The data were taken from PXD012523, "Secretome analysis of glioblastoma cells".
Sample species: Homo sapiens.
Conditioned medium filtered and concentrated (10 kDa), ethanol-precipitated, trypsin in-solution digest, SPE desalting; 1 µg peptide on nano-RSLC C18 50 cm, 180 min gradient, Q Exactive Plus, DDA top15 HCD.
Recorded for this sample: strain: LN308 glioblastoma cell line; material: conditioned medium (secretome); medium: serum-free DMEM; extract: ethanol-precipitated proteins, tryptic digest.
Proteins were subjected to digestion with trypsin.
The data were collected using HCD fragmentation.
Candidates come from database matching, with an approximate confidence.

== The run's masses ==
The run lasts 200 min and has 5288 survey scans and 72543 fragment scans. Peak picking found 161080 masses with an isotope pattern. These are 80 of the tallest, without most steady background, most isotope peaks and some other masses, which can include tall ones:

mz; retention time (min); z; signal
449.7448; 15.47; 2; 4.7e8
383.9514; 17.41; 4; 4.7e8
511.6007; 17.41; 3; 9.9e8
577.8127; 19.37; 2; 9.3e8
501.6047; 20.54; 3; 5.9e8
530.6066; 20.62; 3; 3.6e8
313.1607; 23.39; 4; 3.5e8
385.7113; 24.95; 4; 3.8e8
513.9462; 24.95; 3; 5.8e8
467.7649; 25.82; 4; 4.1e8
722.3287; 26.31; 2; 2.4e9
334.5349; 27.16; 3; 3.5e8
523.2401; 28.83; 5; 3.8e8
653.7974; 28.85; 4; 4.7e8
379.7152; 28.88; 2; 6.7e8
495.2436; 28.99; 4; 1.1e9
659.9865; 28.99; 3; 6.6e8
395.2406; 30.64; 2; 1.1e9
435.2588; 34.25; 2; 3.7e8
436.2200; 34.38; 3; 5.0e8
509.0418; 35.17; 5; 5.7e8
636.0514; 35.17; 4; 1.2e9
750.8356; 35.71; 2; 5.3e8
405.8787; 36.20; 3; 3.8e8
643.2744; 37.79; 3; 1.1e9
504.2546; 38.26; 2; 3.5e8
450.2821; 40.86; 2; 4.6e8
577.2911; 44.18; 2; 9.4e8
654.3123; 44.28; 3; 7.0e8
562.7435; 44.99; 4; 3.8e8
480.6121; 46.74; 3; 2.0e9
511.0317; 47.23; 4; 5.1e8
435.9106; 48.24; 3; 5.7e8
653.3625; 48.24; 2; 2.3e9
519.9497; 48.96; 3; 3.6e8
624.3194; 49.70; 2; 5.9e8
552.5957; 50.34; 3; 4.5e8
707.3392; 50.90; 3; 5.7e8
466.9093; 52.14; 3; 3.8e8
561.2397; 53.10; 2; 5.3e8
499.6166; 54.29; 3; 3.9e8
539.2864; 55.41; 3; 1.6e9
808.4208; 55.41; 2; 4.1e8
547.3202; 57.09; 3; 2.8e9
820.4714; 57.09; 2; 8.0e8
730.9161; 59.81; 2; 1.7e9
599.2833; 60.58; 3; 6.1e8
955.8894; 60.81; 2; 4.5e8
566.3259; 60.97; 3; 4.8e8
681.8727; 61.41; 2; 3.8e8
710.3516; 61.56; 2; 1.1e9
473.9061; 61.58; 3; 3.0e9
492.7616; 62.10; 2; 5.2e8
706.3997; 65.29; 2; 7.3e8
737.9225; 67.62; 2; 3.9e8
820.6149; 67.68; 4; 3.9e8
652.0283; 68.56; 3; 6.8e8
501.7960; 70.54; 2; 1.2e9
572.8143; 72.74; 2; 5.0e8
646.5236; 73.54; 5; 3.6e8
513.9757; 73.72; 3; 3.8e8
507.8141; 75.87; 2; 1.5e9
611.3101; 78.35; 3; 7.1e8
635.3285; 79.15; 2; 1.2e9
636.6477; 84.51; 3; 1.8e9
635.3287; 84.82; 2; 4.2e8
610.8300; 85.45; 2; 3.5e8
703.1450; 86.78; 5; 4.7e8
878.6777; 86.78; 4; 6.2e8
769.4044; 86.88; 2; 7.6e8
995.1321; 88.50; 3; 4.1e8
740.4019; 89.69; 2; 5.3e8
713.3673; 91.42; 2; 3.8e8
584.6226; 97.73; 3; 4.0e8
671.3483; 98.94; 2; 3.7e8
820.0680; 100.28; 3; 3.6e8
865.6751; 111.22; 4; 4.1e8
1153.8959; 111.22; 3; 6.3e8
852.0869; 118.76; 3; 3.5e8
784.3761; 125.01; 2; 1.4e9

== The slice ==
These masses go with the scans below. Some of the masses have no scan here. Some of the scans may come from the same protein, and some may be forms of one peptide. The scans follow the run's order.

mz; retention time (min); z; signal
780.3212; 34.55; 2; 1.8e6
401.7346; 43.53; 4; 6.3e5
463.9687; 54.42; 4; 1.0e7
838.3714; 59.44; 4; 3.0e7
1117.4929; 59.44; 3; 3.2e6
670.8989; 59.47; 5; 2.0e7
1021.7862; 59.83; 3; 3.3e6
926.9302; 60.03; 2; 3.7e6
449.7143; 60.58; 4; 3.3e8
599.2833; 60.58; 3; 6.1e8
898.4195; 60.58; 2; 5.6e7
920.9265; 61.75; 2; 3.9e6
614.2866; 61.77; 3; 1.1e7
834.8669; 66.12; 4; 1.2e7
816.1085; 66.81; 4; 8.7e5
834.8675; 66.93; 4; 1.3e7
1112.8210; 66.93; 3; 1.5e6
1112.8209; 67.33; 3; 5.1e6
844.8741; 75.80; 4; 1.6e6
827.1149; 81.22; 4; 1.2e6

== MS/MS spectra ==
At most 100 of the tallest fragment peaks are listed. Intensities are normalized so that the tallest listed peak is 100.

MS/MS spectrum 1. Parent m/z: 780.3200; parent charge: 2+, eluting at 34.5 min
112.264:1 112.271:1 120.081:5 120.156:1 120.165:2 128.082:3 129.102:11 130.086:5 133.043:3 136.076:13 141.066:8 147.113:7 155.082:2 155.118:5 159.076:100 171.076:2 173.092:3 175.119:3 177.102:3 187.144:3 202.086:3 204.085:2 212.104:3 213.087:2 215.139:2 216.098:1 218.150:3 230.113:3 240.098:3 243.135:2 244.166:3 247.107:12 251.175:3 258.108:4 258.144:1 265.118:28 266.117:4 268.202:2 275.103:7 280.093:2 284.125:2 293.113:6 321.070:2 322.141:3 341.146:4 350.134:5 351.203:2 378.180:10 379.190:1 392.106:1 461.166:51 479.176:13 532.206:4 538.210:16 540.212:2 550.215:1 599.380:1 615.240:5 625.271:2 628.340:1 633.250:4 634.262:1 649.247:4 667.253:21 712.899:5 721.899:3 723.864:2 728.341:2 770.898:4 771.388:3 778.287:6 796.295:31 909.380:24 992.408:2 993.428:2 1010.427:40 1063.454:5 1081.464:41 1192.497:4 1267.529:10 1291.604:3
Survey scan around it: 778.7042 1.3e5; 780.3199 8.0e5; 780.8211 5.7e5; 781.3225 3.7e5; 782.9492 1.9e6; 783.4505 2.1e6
Ion assignments: y1 (147.11), y2 (218.15), y3 (378.18), y4 (538.21), y5 (667.25), y6 (796.30), y7 (909.38), y8 (1010.43), y9 (1081.46), y10 (1267.53), y10^2 (634.26), b2 (293.11), b3 (479.18), b4 (550.22), y1-H2O (129.10), y1-NH3 (130.09), y5-H2O (649.25), y6-H2O (778.29), y8-H2O (992.41), y9-H2O (1063.45), b2-H2O (275.10), b3-H2O (461.17), b4-H2O (532.21), b5-H2O (633.25), a2 (265.12), internal AT-H2O (155.08), internal AT (173.09), internal TL-CO (187.14), internal TL (215.14), internal E(+57.02)A-CO (230.11), internal E(+57.02)A-H2O (240.10), internal LE (243.14), internal E(+57.02)A (258.11), internal C(+57.02)C(+57.02) (321.07), internal YE(+57.02)-CO (322.14), internal YE(+57.02) (350.13), internal C(+57.02)C(+57.02)A (392.11), C(cam) immonium (133.04), Y immonium (136.08)
Possible peptides:
- EYE(+57.02)ATLEEC(+57.02)C(+57.02)AK (prob. 0.75)
- none of these (prob. 0.25)

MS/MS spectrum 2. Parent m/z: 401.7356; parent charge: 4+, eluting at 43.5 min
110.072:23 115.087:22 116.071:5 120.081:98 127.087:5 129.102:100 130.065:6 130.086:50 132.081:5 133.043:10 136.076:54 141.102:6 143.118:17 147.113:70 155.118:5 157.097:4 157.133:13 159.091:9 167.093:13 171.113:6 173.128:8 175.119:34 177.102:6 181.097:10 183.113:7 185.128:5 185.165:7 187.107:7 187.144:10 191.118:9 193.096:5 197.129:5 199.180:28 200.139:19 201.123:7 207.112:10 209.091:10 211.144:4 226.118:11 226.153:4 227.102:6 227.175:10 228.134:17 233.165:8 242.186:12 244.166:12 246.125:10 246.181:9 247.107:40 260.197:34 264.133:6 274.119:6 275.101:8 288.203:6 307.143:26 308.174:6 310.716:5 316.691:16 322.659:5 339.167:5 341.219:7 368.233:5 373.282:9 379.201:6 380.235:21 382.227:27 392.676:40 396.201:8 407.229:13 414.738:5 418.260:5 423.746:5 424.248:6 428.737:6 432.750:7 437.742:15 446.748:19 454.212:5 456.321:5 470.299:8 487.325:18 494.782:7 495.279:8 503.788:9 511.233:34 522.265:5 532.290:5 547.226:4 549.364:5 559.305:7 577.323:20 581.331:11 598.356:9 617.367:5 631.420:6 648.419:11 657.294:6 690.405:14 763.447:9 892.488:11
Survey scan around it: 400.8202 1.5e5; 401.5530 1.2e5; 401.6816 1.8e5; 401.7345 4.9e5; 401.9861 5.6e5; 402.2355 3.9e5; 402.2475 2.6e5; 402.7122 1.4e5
Ion assignments: y1 (147.11), y2 (260.20), y3 (373.28), y3^2 (187.14), y4 (487.33), y4^2 (244.17), b1 (171.11), b5 (648.42), b6 (763.45), b6^2 (382.23), b7 (892.49), b7^2 (446.75), b8^2 (495.28), b9^2 (559.31), y1-H2O (129.10), y1-NH3 (130.09), y2-H2O (242.19), y4-NH3 (470.30), y5-NH3 (598.36), b2-H2O^2 (141.10), b3-H2O (418.26), b7-H2O^2 (437.74), a1 (143.12), internal NLI (341.22), H immonium (110.07)
Possible peptides:
- (+57.02)-LKHLVDEPQNLIK (prob. 0.45)
- LKH(+57.02)LVDEPQNLIK (prob. 0.15)
- LK(+57.02)HLVDEPQNLIK (prob. 0.10)
- none of these (prob. 0.30)
Localization is not certain.

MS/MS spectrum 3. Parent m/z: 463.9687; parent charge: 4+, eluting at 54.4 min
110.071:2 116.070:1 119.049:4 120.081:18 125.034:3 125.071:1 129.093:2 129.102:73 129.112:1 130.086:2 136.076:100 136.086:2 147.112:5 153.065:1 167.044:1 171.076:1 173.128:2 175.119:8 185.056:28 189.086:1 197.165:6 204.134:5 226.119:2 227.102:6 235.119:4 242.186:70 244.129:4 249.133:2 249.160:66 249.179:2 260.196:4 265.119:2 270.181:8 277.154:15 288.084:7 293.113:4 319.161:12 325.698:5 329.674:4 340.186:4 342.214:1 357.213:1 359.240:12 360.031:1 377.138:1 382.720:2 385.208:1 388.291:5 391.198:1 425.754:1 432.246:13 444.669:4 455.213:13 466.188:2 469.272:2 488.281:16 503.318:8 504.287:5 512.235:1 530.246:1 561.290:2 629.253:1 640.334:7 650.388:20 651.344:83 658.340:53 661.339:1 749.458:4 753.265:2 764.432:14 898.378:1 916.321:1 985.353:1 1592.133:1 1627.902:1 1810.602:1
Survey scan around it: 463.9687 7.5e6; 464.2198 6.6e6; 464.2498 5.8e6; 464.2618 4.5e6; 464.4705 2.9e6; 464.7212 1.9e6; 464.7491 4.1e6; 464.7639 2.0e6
Ion assignments: y1 (147.11), y2 (260.20), y3 (388.29), y4 (503.32), y5 (650.39), y5^2 (325.70), y6 (749.46), y7^2 (425.75), y8^2 (469.27), b2 (288.08), b6 (753.27), b6^2 (377.14), b7 (916.32), y1-H2O (129.10), y1-NH3 (130.09), y2-H2O (242.19), b8-H2O (985.35), internal DKL (357.21), internal FDK (391.20), internal PHAC(+57.02) (466.19), internal PHAC(+57.02)Y (629.25), H immonium (110.07), F immonium (120.08), Y immonium (136.08)
Possible peptides:
- (+57.02)-DDPHAC(+57.02)YSTVFDKLK (prob. 0.65)
- none of these (prob. 0.35)

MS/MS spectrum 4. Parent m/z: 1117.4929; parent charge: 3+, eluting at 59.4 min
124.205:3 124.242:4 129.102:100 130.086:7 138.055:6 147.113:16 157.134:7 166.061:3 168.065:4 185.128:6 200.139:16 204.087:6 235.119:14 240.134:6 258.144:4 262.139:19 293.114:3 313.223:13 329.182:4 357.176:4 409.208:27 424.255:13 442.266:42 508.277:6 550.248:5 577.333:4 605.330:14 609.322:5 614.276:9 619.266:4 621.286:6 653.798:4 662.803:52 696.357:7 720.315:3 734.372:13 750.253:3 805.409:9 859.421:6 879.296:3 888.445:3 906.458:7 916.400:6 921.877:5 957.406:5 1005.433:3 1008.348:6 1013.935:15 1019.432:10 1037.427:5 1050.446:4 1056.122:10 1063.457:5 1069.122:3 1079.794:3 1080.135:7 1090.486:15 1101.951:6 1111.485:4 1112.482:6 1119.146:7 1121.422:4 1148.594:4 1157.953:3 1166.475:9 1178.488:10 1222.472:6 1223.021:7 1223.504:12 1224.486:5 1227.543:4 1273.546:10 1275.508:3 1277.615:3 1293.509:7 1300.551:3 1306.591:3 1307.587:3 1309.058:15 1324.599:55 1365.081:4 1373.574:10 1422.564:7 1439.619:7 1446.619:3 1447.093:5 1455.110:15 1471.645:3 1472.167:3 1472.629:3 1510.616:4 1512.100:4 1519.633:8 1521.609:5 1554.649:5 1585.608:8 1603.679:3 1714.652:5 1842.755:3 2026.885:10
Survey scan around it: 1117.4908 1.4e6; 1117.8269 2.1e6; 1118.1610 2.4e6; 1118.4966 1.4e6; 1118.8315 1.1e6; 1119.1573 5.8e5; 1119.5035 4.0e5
Ion assignments: y1 (147.11), y2 (262.14), y3 (409.21), y4 (508.28), y5 (609.32), y6 (696.36), y7 (859.42), y9 (1090.49), y10 (1227.54), y10^2 (614.28), y11 (1324.60), y11^2 (662.80), y12 (1439.62), y12^2 (720.32), y13 (1554.65), y16^2 (957.41), y17^2 (1037.43), y18^2 (1101.95), y19^2 (1166.48), y20^2 (1223.02), y21^2 (1273.55), y22^2 (1309.06), y23^2 (1373.57), y24^2 (1455.11), y25^2 (1519.63), y26^3 (1056.12), y27^3 (1079.79), b2 (185.13), b3 (313.22), b4 (442.27), b5 (605.33), b6 (734.37), b7 (805.41), b8 (906.46), b10 (1148.59), b11 (1277.62), b17 (2026.89), b17^2 (1013.94), b25^2 (1471.65), y1-H2O (129.10), y1-NH3 (130.09), y11-H2O (1306.59), y11-NH3 (1307.59), y11-H2O^2 (653.80), y19-NH3^2 (1157.95), y22-NH3^2 (1300.55), y25-H2O^2 (1510.62), b4-H2O (424.26), b8-H2O (888.45), b17-NH3^2 (1005.43), a2 (157.13), a5 (577.33), parent-H2O^3 (1111.49), internal AK (200.14), internal PH (235.12), internal KE-H2O (240.13), internal KE (258.14), internal EY (293.11), internal AKE (329.18), internal KEYE (550.25), y27^3 iso1 (1080.14)
Possible peptides:
- LAKEYEATLEEC(+57.02)C(+57.02)AKDDPHAC(+57.02)YSTVFDK (prob. 0.99)

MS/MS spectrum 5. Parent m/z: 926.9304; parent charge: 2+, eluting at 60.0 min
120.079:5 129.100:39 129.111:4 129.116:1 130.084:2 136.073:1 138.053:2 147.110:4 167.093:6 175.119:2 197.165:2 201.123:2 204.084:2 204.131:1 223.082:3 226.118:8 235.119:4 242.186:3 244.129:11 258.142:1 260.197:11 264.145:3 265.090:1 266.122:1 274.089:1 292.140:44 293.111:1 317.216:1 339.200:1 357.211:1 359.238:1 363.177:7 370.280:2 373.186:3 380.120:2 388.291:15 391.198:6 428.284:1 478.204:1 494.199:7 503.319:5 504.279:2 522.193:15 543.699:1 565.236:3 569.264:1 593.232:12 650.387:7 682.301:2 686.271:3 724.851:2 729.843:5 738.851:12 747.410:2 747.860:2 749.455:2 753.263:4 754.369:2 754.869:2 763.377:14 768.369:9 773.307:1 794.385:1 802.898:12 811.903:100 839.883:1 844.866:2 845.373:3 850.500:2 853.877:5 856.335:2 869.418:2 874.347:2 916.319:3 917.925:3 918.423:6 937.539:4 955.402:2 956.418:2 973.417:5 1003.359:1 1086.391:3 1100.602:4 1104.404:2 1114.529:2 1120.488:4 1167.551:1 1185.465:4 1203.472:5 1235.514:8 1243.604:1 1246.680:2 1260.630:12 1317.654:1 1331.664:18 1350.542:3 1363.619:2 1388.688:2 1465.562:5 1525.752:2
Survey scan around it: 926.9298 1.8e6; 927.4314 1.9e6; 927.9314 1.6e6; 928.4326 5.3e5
Ion assignments: no ion series assigned
Possible peptides: unidentified

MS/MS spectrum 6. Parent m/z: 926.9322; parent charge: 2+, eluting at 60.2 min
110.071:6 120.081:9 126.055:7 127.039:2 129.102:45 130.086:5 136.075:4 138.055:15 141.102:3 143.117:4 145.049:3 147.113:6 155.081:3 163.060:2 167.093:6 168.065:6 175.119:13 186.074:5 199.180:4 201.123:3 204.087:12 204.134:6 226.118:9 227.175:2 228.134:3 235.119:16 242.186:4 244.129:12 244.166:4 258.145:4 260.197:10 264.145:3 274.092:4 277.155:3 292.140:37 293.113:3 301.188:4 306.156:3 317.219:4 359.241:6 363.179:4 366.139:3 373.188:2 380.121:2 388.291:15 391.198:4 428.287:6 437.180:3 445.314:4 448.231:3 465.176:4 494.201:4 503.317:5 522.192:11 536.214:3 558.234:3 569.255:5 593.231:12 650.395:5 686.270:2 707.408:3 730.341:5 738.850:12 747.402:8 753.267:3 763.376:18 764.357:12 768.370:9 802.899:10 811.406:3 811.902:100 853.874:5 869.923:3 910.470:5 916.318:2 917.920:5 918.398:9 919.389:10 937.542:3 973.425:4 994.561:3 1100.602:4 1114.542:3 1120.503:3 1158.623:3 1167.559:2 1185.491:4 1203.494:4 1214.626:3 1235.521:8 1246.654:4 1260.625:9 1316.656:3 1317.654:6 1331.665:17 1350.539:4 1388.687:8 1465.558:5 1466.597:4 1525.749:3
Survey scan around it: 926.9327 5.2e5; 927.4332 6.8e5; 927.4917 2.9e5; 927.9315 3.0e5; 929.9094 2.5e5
Ion assignments: y1 (147.11), y2 (260.20), y3 (388.29), y4 (503.32), y5 (650.40), y8 (937.54), y9 (1100.60), y10 (1260.63), y11 (1331.67), y12 (1525.75), y12^2 (763.38), y13^2 (811.90), b4 (522.19), b5 (593.23), b6 (753.27), b7 (916.32), b11 (1350.54), b12 (1465.56), b14^2 (853.87), y1-H2O (129.10), y1-NH3 (130.09), y2-H2O (242.19), y13-H2O^2 (802.90), a4 (494.20), parent-H2O^2 (917.92), internal PH(+57.02)A (363.18), internal FDK (391.20), internal PH(+57.02)AC(+57.02)Y (686.27), H immonium (110.07), F immonium (120.08), Y immonium (136.08)
Possible peptides:
- DDPH(+57.02)AC(+57.02)YSTVFDKLK (prob. 0.75)
- none of these (prob. 0.25)

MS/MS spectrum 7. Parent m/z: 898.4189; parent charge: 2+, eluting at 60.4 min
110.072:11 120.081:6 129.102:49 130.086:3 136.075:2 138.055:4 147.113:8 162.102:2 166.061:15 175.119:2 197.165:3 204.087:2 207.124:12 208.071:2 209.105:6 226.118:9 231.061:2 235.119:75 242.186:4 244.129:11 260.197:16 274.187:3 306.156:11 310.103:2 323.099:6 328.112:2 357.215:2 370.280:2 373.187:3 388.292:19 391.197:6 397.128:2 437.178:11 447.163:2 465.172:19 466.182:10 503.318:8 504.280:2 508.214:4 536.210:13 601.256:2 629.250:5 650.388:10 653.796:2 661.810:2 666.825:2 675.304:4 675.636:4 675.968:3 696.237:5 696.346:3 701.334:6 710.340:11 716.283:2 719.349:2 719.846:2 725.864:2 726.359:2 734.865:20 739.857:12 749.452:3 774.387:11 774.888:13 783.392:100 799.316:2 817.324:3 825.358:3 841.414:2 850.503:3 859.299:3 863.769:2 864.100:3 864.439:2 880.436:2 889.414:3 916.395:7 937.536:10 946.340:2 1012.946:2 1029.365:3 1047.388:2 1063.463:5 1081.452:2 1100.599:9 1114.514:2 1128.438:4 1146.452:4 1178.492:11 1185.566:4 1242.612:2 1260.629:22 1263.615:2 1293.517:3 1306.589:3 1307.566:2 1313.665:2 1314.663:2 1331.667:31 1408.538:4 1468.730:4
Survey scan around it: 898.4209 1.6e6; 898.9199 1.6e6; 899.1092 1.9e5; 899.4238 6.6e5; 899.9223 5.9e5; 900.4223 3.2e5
Ion assignments: y1 (147.11), y2 (260.20), y3 (388.29), y4 (503.32), y5 (650.39), y6 (749.45), y7 (850.50), y8 (937.54), y9 (1100.60), y10 (1260.63), y11 (1331.67), y12 (1468.73), y12^2 (734.87), y13^2 (783.39), b2 (231.06), b3 (328.11), b4 (465.17), b5 (536.21), b6 (696.24), b7 (859.30), b8 (946.34), b9 (1047.39), b10 (1146.45), b11 (1293.52), b12 (1408.54), y1-H2O (129.10), y1-NH3 (130.09), y2-H2O (242.19), y3-H2O (370.28), y10-H2O (1242.61), y11-H2O (1313.67), y12-H2O^2 (725.86), y12-NH3^2 (726.36), y13-H2O^2 (774.39), b3-H2O (310.10), b4-H2O (447.16), b9-H2O (1029.37), b10-H2O (1128.44), a4 (437.18), a5 (508.21), parent-H2O^2 (889.41), internal PH-CO (207.12), internal HA (209.11), internal PH (235.12), internal DK (244.13), internal PHA (306.16), internal DKL (357.22), internal FDK (391.20), internal FDKL (504.28), internal PHAC(+57.02)Y (629.25), internal PHAC(+57.02)YS (716.28), H immonium (110.07), F immonium (120.08), Y immonium (136.08), y13-H2O^2 iso1 (774.89), y11-H2O iso1 (1314.66)
Possible peptides:
- DDPHAC(+57.02)YSTVFDKLK (prob. 0.99)

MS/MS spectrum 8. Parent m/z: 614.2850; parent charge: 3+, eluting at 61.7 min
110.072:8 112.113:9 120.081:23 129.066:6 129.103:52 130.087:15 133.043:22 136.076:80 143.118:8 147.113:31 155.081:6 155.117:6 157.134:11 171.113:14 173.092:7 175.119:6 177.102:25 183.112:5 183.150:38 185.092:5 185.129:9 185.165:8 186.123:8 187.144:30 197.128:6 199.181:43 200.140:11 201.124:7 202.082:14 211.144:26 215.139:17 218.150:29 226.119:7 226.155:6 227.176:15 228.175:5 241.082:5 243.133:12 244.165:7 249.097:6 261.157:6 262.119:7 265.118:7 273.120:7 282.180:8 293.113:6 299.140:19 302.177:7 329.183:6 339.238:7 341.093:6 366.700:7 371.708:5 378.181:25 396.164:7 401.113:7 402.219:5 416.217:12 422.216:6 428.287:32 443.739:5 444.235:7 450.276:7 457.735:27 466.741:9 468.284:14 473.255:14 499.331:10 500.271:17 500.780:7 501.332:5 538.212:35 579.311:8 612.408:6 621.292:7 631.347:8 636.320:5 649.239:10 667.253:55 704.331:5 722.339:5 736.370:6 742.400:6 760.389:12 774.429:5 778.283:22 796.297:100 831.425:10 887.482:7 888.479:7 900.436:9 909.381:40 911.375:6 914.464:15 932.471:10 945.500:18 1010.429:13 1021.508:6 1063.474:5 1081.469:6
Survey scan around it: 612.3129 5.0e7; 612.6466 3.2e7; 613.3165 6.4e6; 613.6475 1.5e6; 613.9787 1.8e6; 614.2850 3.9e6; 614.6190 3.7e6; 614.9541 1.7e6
Ion assignments: y1 (147.11), y2 (218.15), y3 (378.18), y4 (538.21), y5 (667.25), y6 (796.30), y7 (909.38), y8 (1010.43), y9 (1081.47), b2 (211.14), b3 (339.24), b4 (468.28), b5 (631.35), b6 (760.39), b7 (831.43), b7^2 (416.22), b8 (932.47), b8^2 (466.74), y1-H2O (129.10), y1-NH3 (130.09), y2-H2O (200.14), y2-NH3 (201.12), y5-H2O (649.24), y6-H2O (778.28), b4-H2O (450.28), b8-H2O (914.46), b8-H2O^2 (457.74), a1 (112.11), a2 (183.15), internal AT-H2O (155.08), internal AT (173.09), internal TL-CO (187.14), internal TL-H2O (197.13), internal TL (215.14), internal LE (243.13), internal EY-CO (265.12), internal EY (293.11), internal AKE (329.18), C(cam) immonium (133.04), Y immonium (136.08)
Possible peptides:
- (+26.02)-LAKEYEATLEEC(+57.02)C(+57.02)AK (prob. 0.80)
- none of these (prob. 0.20)

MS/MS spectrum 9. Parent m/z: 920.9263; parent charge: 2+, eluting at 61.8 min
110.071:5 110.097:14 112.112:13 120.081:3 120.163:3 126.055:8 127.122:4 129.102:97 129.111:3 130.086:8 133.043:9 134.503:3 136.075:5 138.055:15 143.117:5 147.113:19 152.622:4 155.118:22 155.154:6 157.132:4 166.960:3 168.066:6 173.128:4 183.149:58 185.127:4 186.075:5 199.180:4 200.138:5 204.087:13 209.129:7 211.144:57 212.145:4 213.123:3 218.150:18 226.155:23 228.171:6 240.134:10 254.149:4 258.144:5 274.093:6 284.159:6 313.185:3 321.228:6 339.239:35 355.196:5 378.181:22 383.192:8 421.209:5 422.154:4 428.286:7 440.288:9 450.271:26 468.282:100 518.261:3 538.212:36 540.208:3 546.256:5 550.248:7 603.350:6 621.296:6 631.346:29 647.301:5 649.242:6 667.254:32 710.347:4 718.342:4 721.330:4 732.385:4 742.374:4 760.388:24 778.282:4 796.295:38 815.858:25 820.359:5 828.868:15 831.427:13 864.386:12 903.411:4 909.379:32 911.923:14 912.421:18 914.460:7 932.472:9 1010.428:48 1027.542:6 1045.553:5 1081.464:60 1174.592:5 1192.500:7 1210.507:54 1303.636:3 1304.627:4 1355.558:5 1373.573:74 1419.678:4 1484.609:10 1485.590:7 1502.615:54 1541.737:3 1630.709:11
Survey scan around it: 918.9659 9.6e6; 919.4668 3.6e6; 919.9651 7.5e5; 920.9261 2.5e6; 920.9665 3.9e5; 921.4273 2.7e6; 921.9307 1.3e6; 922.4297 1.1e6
Ion assignments: y1 (147.11), y2 (218.15), y3 (378.18), y4 (538.21), y5 (667.25), y6 (796.30), y7 (909.38), y8 (1010.43), y9 (1081.46), y10 (1210.51), y11 (1373.57), y12 (1502.62), y13 (1630.71), y13^2 (815.86), b2 (211.14), b3 (339.24), b4 (468.28), b5 (631.35), b6 (760.39), b7 (831.43), b8 (932.47), b9 (1045.55), b10 (1174.59), b11 (1303.64), y1-H2O (129.10), y1-NH3 (130.09), y2-H2O (200.14), y5-H2O (649.24), y6-H2O (778.28), y10-H2O (1192.50), y11-H2O (1355.56), y12-H2O (1484.61), y12-NH3 (1485.59), b3-H2O (321.23), b4-H2O (450.27), b6-H2O (742.37), b8-H2O (914.46), b9-H2O (1027.54), a1 (112.11), a2 (183.15), a4 (440.29), a5 (603.35), parent-H2O^2 (911.92), parent-NH3^2 (912.42), internal KE-H2O (240.13), internal KE (258.14), internal KEY (421.21), internal EYE (422.15), internal KEYE (550.25), C(cam) immonium (133.04), Y immonium (136.08)
Possible peptides:
- (+26.02)-LAKEYEATLEEC(+57.02)C(+57.02)AK (prob. 0.65)
- none of these (prob. 0.35)

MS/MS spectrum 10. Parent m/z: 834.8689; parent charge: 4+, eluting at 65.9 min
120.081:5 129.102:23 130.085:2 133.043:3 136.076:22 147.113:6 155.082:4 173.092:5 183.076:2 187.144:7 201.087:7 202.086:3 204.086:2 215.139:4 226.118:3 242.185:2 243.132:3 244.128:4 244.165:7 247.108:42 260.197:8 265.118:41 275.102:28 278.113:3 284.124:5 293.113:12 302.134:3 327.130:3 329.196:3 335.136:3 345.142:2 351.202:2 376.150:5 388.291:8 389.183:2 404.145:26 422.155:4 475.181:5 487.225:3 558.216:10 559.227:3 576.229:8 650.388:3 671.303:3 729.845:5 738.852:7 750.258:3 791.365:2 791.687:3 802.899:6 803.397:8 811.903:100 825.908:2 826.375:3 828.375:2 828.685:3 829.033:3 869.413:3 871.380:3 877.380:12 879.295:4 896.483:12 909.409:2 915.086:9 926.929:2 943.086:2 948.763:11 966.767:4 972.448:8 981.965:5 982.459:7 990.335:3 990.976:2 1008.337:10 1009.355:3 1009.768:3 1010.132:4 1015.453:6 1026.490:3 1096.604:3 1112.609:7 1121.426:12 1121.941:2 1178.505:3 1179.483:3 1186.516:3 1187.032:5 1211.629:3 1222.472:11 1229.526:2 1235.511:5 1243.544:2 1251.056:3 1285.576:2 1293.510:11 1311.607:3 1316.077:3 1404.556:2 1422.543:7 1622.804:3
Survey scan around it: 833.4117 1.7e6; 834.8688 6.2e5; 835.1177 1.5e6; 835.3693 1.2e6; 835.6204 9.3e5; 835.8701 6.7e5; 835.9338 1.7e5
Relative to scan 7, the neutral mass is about 1540.62 Da heavier. The peaks in common include scan 7's y1, y2, y3 and y5.
Ion assignments: y1 (147.11), y2 (260.20), y3 (388.29), y5 (650.39), y13 (1622.80), y13^2 (811.90), y14^2 (869.41), y15^2 (926.93), y16^2 (990.98), y17^2 (1026.49), y19^2 (1186.52), y20^2 (1251.06), y21^3 (877.38), y22^3 (915.09), y23^3 (948.76), y24^3 (972.45), y25^3 (1015.45), b2 (293.11), b3 (422.16), y1-H2O (129.10), y1-NH3 (130.09), y2-H2O (242.19), y13-H2O^2 (802.90), y13-NH3^2 (803.40), y16-H2O^2 (981.97), y16-NH3^2 (982.46), b2-H2O (275.10), b3-H2O (404.15), b4-H2O (475.18), b5-H2O (576.23), a2 (265.12), internal AT-H2O (155.08), internal AT (173.09), internal EA-H2O (183.08), internal TL-CO (187.14), internal EA (201.09), internal TL (215.14), internal LE (243.13), internal KD (244.13), internal EAT-H2O (284.12), internal EAT (302.13), F immonium (120.08), C(cam) immonium (133.04), Y immonium (136.08)
Possible peptides:
- EYEATLEEC(+57.02)C(+57.02)AKDDPH(+57.02)AC(+57.02)YSTVFDKLK (prob. 0.65)
- none of these (prob. 0.35)

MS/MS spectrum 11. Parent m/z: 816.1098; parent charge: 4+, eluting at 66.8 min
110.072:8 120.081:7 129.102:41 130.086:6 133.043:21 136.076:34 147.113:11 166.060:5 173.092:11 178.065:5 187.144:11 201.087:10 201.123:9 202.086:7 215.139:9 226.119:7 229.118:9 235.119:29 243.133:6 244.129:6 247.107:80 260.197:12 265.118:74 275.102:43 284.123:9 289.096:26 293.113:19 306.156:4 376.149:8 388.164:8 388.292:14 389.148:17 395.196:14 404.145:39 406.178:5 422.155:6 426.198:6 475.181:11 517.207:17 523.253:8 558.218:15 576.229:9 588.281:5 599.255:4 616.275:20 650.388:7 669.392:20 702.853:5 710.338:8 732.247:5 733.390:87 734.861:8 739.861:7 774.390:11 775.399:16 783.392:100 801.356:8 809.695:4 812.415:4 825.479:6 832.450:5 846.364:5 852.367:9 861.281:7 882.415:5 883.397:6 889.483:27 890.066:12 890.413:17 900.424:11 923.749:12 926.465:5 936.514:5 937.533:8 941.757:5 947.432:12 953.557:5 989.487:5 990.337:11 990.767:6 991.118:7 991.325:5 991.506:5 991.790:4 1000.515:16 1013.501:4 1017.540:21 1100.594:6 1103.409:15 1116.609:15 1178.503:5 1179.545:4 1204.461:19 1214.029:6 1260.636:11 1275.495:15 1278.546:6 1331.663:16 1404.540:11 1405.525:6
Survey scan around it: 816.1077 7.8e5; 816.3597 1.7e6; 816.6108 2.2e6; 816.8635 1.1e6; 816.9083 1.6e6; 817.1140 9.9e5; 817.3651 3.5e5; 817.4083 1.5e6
Compared with scan 7, the neutral mass is about 1465.59 Da heavier. The peaks in common include scan 7's y3, y5, y8, y9, y10, y11, y12^2 and y13^2.
Ion assignments: y1 (147.11), y2 (260.20), y3 (388.29), y5 (650.39), y8 (937.53), y9 (1100.59), y10 (1260.64), y11 (1331.66), y12^2 (734.86), y13^2 (783.39), y23^3 (923.75), y24^3 (947.43), b2 (293.11), b3 (422.16), b5 (576.23), y1-H2O (129.10), y1-NH3 (130.09), y13-H2O^2 (774.39), y20-NH3^2 (1214.03), y21-NH3^2 (1278.55), b2-H2O (275.10), b3-H2O (404.15), b4-H2O (475.18), b5-H2O (558.22), a2 (265.12), internal EAT(-18.01) (284.12), internal PHA (306.16), H immonium (110.07), F immonium (120.08), C(cam) immonium (133.04), Y immonium (136.08)
Possible peptides:
- EYEAT(-18.01)LEEC(+57.02)C(+57.02)AKDDPHAC(+57.02)YSTVFDKLK (prob. 0.50)
- EYEATLEEC(+57.02)C(+57.02)AKDD(-18.01)PHAC(+57.02)YSTVFDKLK (prob. 0.15)
- EYEATLEEC(+57.02)C(+57.02)AKD(-18.01)DPHAC(+57.02)YSTVFDKLK (prob. 0.15)
- none of these (prob. 0.20)
Localization is not certain.

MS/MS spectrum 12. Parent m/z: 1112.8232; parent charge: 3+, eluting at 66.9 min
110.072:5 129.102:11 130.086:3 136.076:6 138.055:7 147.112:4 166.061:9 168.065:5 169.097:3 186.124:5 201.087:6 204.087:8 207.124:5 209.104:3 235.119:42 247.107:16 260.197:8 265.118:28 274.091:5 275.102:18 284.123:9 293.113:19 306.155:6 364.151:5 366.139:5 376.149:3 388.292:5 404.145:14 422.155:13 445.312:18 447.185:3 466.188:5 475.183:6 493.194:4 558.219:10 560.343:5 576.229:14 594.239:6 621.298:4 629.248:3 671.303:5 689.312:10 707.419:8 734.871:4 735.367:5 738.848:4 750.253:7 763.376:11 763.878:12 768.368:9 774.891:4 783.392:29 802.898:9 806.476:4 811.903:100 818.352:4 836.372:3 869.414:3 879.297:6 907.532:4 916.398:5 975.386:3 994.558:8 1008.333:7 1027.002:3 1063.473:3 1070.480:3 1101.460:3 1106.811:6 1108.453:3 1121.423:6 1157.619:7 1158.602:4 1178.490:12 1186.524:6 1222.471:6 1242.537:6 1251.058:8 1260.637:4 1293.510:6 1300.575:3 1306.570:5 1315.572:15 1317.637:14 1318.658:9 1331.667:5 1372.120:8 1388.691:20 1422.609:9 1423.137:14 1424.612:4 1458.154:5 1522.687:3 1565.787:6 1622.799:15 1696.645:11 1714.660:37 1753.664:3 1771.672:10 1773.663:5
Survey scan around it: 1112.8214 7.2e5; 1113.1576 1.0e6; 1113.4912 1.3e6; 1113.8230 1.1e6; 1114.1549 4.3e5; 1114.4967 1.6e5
Ion assignments: y1 (147.11), y2 (260.20), y3 (445.31), y4 (560.34), y5 (707.42), y6 (806.48), y7 (907.53), y8 (994.56), y9 (1157.62), y10 (1317.64), y11 (1388.69), y12^2 (763.38), y13 (1622.80), y13^2 (811.90), y14^2 (869.41), y19^2 (1186.52), y20^2 (1251.06), y21^2 (1315.57), y22^2 (1372.12), y24^2 (1458.15), y25^2 (1522.69), b2 (293.11), b3 (422.16), b4 (493.19), b5 (594.24), b7 (836.37), b14 (1714.66), y1-H2O (129.10), y1-NH3 (130.09), y13-H2O^2 (802.90), y20-NH3^2 (1242.54), y21-H2O^2 (1306.57), b2-H2O (275.10), b3-H2O (404.15), b4-H2O (475.18), b5-H2O (576.23), b6-H2O (689.31), b7-H2O (818.35), b14-H2O (1696.65), a2 (265.12), parent-H2O^3 (1106.81), internal EA (201.09), internal PH-CO (207.12), internal HA (209.10), internal PH (235.12), internal PHA (306.16), internal YEA (364.15), internal PHAC(+57.02) (466.19), internal PHAC(+57.02)Y (629.25), H immonium (110.07), Y immonium (136.08), y12^2 iso1 (763.88)
Possible peptides:
- EYEATLEEC(+57.02)C(+57.02)AKDDPHAC(+57.02)YSTVFDK(+57.02)LK (prob. 0.65)
- EYEATLEEC(+57.02)C(+57.02)AKDDPHAC(+57.02)YSTVFD(+57.02)KLK (prob. 0.10)
- none of these (prob. 0.25)
Localization is not certain.

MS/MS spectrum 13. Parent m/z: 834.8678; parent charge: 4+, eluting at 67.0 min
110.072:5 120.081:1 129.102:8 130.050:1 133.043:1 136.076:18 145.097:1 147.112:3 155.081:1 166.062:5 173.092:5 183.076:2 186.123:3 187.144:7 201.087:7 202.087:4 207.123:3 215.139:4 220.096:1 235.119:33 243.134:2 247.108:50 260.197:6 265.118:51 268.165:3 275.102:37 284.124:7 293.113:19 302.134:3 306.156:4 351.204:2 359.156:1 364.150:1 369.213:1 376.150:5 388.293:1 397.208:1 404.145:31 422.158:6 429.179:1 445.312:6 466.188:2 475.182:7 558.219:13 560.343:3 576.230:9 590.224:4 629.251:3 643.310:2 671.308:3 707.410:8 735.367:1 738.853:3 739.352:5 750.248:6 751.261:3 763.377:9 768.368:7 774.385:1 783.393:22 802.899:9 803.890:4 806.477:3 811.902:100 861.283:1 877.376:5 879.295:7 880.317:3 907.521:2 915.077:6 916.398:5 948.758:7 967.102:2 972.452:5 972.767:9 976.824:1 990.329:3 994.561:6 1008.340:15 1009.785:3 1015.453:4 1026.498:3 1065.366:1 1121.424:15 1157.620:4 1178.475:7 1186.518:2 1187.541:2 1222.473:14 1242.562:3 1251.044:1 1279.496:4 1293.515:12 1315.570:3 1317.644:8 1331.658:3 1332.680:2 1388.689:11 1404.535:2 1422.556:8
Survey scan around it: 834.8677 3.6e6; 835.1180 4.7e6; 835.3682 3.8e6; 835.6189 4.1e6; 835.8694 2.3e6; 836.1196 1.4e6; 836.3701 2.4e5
Ion assignments: y1 (147.11), y2 (260.20), y3 (445.31), y4 (560.34), y5 (707.41), y6 (806.48), y7 (907.52), y8 (994.56), y9 (1157.62), y10 (1317.64), y11 (1388.69), y12^2 (763.38), y13^2 (811.90), y17^2 (1026.50), y19^2 (1186.52), y20^2 (1251.04), y21^2 (1315.57), y21^3 (877.38), y22^3 (915.08), y23^3 (948.76), y25^3 (1015.45), b2 (293.11), b3 (422.16), y1-H2O (129.10), y13-H2O^2 (802.90), b2-H2O (275.10), b3-H2O (404.15), b4-H2O (475.18), b5-H2O (576.23), a2 (265.12), internal AT-CO (145.10), internal AT-H2O (155.08), internal AT (173.09), internal EA-H2O (183.08), internal TL-CO (187.14), internal EA (201.09), internal PH-CO (207.12), internal TL (215.14), internal PH (235.12), internal LE (243.13), internal EAT-H2O (284.12), internal EAT (302.13), internal PHA (306.16), internal KDD (359.16), internal YEA (364.15), internal PHAC(+57.02) (466.19), internal PHAC(+57.02)Y (629.25), H immonium (110.07), F immonium (120.08), C(cam) immonium (133.04), Y immonium (136.08)
Possible peptides:
- EYEATLEEC(+57.02)C(+57.02)AKDDPHAC(+57.02)YSTVFDK(+57.02)LK (prob. 0.65)
- EYEATLEEC(+57.02)C(+57.02)AKDDPHAC(+57.02)YSTVFD(+57.02)KLK (prob. 0.10)
- none of these (prob. 0.25)
Localization is not certain.

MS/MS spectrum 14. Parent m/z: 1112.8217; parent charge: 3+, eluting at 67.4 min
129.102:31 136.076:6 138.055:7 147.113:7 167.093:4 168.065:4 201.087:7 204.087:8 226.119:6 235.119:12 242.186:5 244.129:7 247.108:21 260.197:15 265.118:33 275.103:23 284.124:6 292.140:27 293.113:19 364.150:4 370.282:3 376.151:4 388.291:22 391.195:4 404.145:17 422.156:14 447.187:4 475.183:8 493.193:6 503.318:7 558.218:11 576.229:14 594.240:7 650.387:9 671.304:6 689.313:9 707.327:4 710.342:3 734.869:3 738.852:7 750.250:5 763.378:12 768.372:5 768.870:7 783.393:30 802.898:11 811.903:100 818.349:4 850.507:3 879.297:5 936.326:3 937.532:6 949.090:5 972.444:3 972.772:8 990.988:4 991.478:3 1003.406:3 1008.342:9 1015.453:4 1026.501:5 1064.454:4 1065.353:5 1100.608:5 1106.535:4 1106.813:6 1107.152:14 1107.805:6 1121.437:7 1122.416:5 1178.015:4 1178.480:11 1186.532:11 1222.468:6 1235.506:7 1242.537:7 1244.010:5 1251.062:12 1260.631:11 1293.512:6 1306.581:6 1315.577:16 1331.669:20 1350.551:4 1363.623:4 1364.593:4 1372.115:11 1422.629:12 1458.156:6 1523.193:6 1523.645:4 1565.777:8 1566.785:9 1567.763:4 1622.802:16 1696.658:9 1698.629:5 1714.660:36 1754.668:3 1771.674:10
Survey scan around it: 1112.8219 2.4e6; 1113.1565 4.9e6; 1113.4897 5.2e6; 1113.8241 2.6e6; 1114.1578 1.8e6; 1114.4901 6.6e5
Against scan 7, this peptide measures about 1540.62 Da heavier. Shared peaks include that scan's y3, y4, y5, y7, y8, y9, y10 and y11.
Ion assignments: y1 (147.11), y2 (260.20), y3 (388.29), y4 (503.32), y5 (650.39), y7 (850.51), y8 (937.53), y9 (1100.61), y10 (1260.63), y11 (1331.67), y12^2 (763.38), y13 (1622.80), y13^2 (811.90), y16^2 (990.99), y17^2 (1026.50), y19^2 (1186.53), y20^2 (1251.06), y21^2 (1315.58), y22^2 (1372.12), y23^2 (1422.63), y24^2 (1458.16), y24^3 (972.44), y25^3 (1015.45), b2 (293.11), b3 (422.16), b4 (493.19), b5 (594.24), b6 (707.33), b14 (1714.66), b16^2 (1003.41), y1-H2O (129.10), y2-H2O (242.19), y3-H2O (370.28), y13-H2O^2 (802.90), y19-NH3^2 (1178.02), y20-NH3^2 (1242.54), y21-H2O^2 (1306.58), b2-H2O (275.10), b3-H2O (404.15), b4-H2O (475.18), b5-H2O (576.23), b6-H2O (689.31), b7-H2O (818.35), b14-H2O (1696.66), a2 (265.12), parent-H2O^3 (1106.81), parent-NH3^3 (1107.15), internal EA (201.09), internal KD (244.13), internal PH(+57.02) (292.14), internal YEA (364.15), Y immonium (136.08), y24^3 iso1 (972.77)
Possible peptides:
- EYEATLEEC(+57.02)C(+57.02)AKDDPH(+57.02)AC(+57.02)YSTVFDKLK (prob. 0.65)
- none of these (prob. 0.35)

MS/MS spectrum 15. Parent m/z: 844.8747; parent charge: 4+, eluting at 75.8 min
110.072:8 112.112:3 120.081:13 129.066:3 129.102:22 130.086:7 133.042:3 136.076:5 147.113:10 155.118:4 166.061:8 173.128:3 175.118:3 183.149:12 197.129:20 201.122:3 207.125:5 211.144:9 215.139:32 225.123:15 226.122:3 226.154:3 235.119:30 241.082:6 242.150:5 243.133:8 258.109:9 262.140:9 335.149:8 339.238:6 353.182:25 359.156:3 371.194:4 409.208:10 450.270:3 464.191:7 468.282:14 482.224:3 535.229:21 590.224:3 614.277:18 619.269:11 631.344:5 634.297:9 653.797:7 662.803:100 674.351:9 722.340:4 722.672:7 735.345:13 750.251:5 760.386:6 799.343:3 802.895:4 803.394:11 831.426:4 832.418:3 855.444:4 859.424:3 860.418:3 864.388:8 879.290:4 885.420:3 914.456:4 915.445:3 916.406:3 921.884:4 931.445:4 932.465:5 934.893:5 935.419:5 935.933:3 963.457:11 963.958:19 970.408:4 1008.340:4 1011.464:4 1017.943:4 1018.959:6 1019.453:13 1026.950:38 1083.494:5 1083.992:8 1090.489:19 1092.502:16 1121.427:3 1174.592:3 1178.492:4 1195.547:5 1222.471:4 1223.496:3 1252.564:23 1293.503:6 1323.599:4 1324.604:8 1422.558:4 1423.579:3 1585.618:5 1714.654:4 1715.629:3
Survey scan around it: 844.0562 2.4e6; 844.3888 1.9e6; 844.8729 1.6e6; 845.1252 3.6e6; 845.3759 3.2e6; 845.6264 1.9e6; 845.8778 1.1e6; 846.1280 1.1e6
Against scan 4, this peptide measures about 26.01 Da heavier. Recurring here: that scan's y1, y2, y3, y7, y9, y10^2, y11 and y11^2. Shifted by that mass: that scan's b2 to 211.14, b3 to 339.24, b4 to 468.28, b5 to 631.34, b6 to 760.39.
Ion assignments: y1 (147.11), y2 (262.14), y3 (409.21), y7 (859.42), y8 (1019.45), y9 (1090.49), y10^2 (614.28), y11 (1324.60), y11^2 (662.80), y24^3 (970.41), b2 (211.14), b3 (339.24), b4 (468.28), b5 (631.34), b6 (760.39), b7 (831.43), b8 (932.47), b10 (1174.59), b17^2 (1026.95), y1-H2O (129.10), y1-NH3 (130.09), y11-H2O^2 (653.80), b4-H2O (450.27), b8-H2O (914.46), b8-NH3 (915.45), b17-H2O^2 (1017.94), a1 (112.11), a2 (183.15), internal TV-CO (173.13), internal TL-H2O (197.13), internal TV (201.12), internal PH-CO (207.13), internal TL (215.14), internal LE-H2O (225.12), internal PH (235.12), internal LE (243.13), internal KDD (359.16), H immonium (110.07), F immonium (120.08), C(cam) immonium (133.04), Y immonium (136.08)
Possible peptides:
- (+26.02)-LAKEYEATLEEC(+57.02)C(+57.02)AKDDPHAC(+57.02)YSTVFDK (prob. 0.85)
- none of these (prob. 0.15)

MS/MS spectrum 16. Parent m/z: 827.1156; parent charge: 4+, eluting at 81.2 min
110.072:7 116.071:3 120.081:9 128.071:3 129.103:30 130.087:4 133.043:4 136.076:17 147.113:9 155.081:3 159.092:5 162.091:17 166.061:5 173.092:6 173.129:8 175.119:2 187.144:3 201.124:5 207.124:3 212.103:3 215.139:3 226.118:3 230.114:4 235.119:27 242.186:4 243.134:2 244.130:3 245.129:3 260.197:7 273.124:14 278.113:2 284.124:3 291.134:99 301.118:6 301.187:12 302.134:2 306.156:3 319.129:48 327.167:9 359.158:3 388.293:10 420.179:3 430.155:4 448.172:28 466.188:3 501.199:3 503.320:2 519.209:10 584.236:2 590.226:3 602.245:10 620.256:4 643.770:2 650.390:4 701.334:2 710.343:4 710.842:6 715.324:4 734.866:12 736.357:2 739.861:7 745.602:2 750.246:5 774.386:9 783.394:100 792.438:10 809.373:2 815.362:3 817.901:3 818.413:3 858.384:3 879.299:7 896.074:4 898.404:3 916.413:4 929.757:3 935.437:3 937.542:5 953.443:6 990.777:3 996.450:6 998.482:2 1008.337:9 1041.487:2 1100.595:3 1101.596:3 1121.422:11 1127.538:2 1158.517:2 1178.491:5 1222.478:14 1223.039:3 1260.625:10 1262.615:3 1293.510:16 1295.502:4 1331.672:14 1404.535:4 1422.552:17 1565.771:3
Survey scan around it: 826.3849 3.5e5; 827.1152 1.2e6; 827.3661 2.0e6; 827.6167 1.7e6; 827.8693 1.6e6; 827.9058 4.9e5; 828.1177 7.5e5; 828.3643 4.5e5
Relative to scan 7, this peptide measures about 1509.61 Da heavier. The peaks in common include that scan's y4, y5, y8, y9, y10, y11, y12^2 and y13^2.
Ion assignments: y1 (147.11), y2 (260.20), y3 (388.29), y4 (503.32), y5 (650.39), y8 (937.54), y9 (1100.60), y10 (1260.63), y11 (1331.67), y12^2 (734.87), y13 (1565.77), y13^2 (783.39), y20^3 (815.36), y21^3 (858.38), y22^3 (896.07), y23^3 (929.76), y24^3 (953.44), y25^3 (996.45), b2 (319.13), b3 (448.17), b4 (519.21), b5 (620.26), y1-H2O (129.10), y1-NH3 (130.09), y2-H2O (242.19), y13-H2O^2 (774.39), b2-H2O (301.12), b3-H2O (430.16), b4-H2O (501.20), b5-H2O (602.25), b6-H2O (715.32), a1 (128.07), a2 (291.13), a3 (420.18), internal AT-H2O (155.08), internal AT (173.09), internal TV-CO (173.13), internal TL-CO (187.14), internal TV (201.12), internal PH-CO (207.12), internal TL (215.14), internal PH (235.12), internal LE (243.13), internal KD (244.13), internal EAT-H2O (284.12), internal EAT (302.13), internal PHA (306.16), internal KDD (359.16), internal PHAC(+57.02) (466.19), H immonium (110.07), F immonium (120.08), C(cam) immonium (133.04), Y immonium (136.08), y9 iso1 (1101.60)
Possible peptides:
- (+26.02)-EYEATLEEC(+57.02)C(+57.02)AKDDPHAC(+57.02)YSTVFDKLK (prob. 0.85)
- none of these (prob. 0.15)

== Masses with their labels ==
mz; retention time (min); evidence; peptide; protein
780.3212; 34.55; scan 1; EYE(+57.02)ATLEEC(+57.02)C(+57.02)AK (uncertain); ALB of Bos taurus, a contaminant, if the peptide is right
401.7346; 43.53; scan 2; (+57.02)-LKHLVDEPQNLIK (only a guess); ALB of Bos taurus, a contaminant, if the peptide is right
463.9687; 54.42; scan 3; (+57.02)-DDPHAC(+57.02)YSTVFDKLK (uncertain); ALB of Bos taurus, a contaminant, if the peptide is right
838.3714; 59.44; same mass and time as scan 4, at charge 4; LAKEYEATLEEC(+57.02)C(+57.02)AKDDPHAC(+57.02)YSTVFDK; ALB of Bos taurus, a contaminant
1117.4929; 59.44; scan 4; LAKEYEATLEEC(+57.02)C(+57.02)AKDDPHAC(+57.02)YSTVFDK; ALB of Bos taurus, a contaminant
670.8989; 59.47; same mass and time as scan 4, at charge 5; LAKEYEATLEEC(+57.02)C(+57.02)AKDDPHAC(+57.02)YSTVFDK; ALB of Bos taurus, a contaminant
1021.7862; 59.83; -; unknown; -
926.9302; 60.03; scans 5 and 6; DDPH(+57.02)AC(+57.02)YSTVFDKLK (uncertain); ALB of Bos taurus, a contaminant, if the peptide is right
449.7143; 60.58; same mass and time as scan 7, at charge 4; DDPHAC(+57.02)YSTVFDKLK; ALB of Bos taurus, a contaminant
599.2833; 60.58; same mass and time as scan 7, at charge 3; DDPHAC(+57.02)YSTVFDKLK; ALB of Bos taurus, a contaminant
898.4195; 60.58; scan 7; DDPHAC(+57.02)YSTVFDKLK; ALB of Bos taurus, a contaminant
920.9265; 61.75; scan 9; (+26.02)-LAKEYEATLEEC(+57.02)C(+57.02)AK (uncertain); ALB of Bos taurus, a contaminant, if the peptide is right
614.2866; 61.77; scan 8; (+26.02)-LAKEYEATLEEC(+57.02)C(+57.02)AK (uncertain); ALB of Bos taurus, a contaminant, if the peptide is right
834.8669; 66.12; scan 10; EYEATLEEC(+57.02)C(+57.02)AKDDPH(+57.02)AC(+57.02)YSTVFDKLK (uncertain); ALB of Bos taurus, a contaminant, if the peptide is right
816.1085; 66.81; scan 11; EYEAT(-18.01)LEEC(+57.02)C(+57.02)AKDDPHAC(+57.02)YSTVFDKLK (uncertain); ALB of Bos taurus, a contaminant, if the peptide is right
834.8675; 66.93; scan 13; EYEATLEEC(+57.02)C(+57.02)AKDDPHAC(+57.02)YSTVFDK(+57.02)LK (uncertain); ALB of Bos taurus, a contaminant, if the peptide is right
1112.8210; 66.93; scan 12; EYEATLEEC(+57.02)C(+57.02)AKDDPHAC(+57.02)YSTVFDK(+57.02)LK (uncertain); ALB of Bos taurus, a contaminant, if the peptide is right
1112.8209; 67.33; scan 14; EYEATLEEC(+57.02)C(+57.02)AKDDPH(+57.02)AC(+57.02)YSTVFDKLK (uncertain); ALB of Bos taurus, a contaminant, if the peptide is right
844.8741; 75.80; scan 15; (+26.02)-LAKEYEATLEEC(+57.02)C(+57.02)AKDDPHAC(+57.02)YSTVFDK; ALB of Bos taurus, a contaminant
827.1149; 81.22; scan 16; (+26.02)-EYEATLEEC(+57.02)C(+57.02)AKDDPHAC(+57.02)YSTVFDKLK; ALB of Bos taurus, a contaminant

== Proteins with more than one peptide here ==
- Scans 4, 7, 15 and 16: 3 peptides of Albumin (ALB, P02769, Bos taurus), a common contaminant. These scans cover residues 372-401 of its 607 residues. Scans 1, 2, 3, 6, 8, 9, 10, 11, 12, 13 and 14 may belong here too.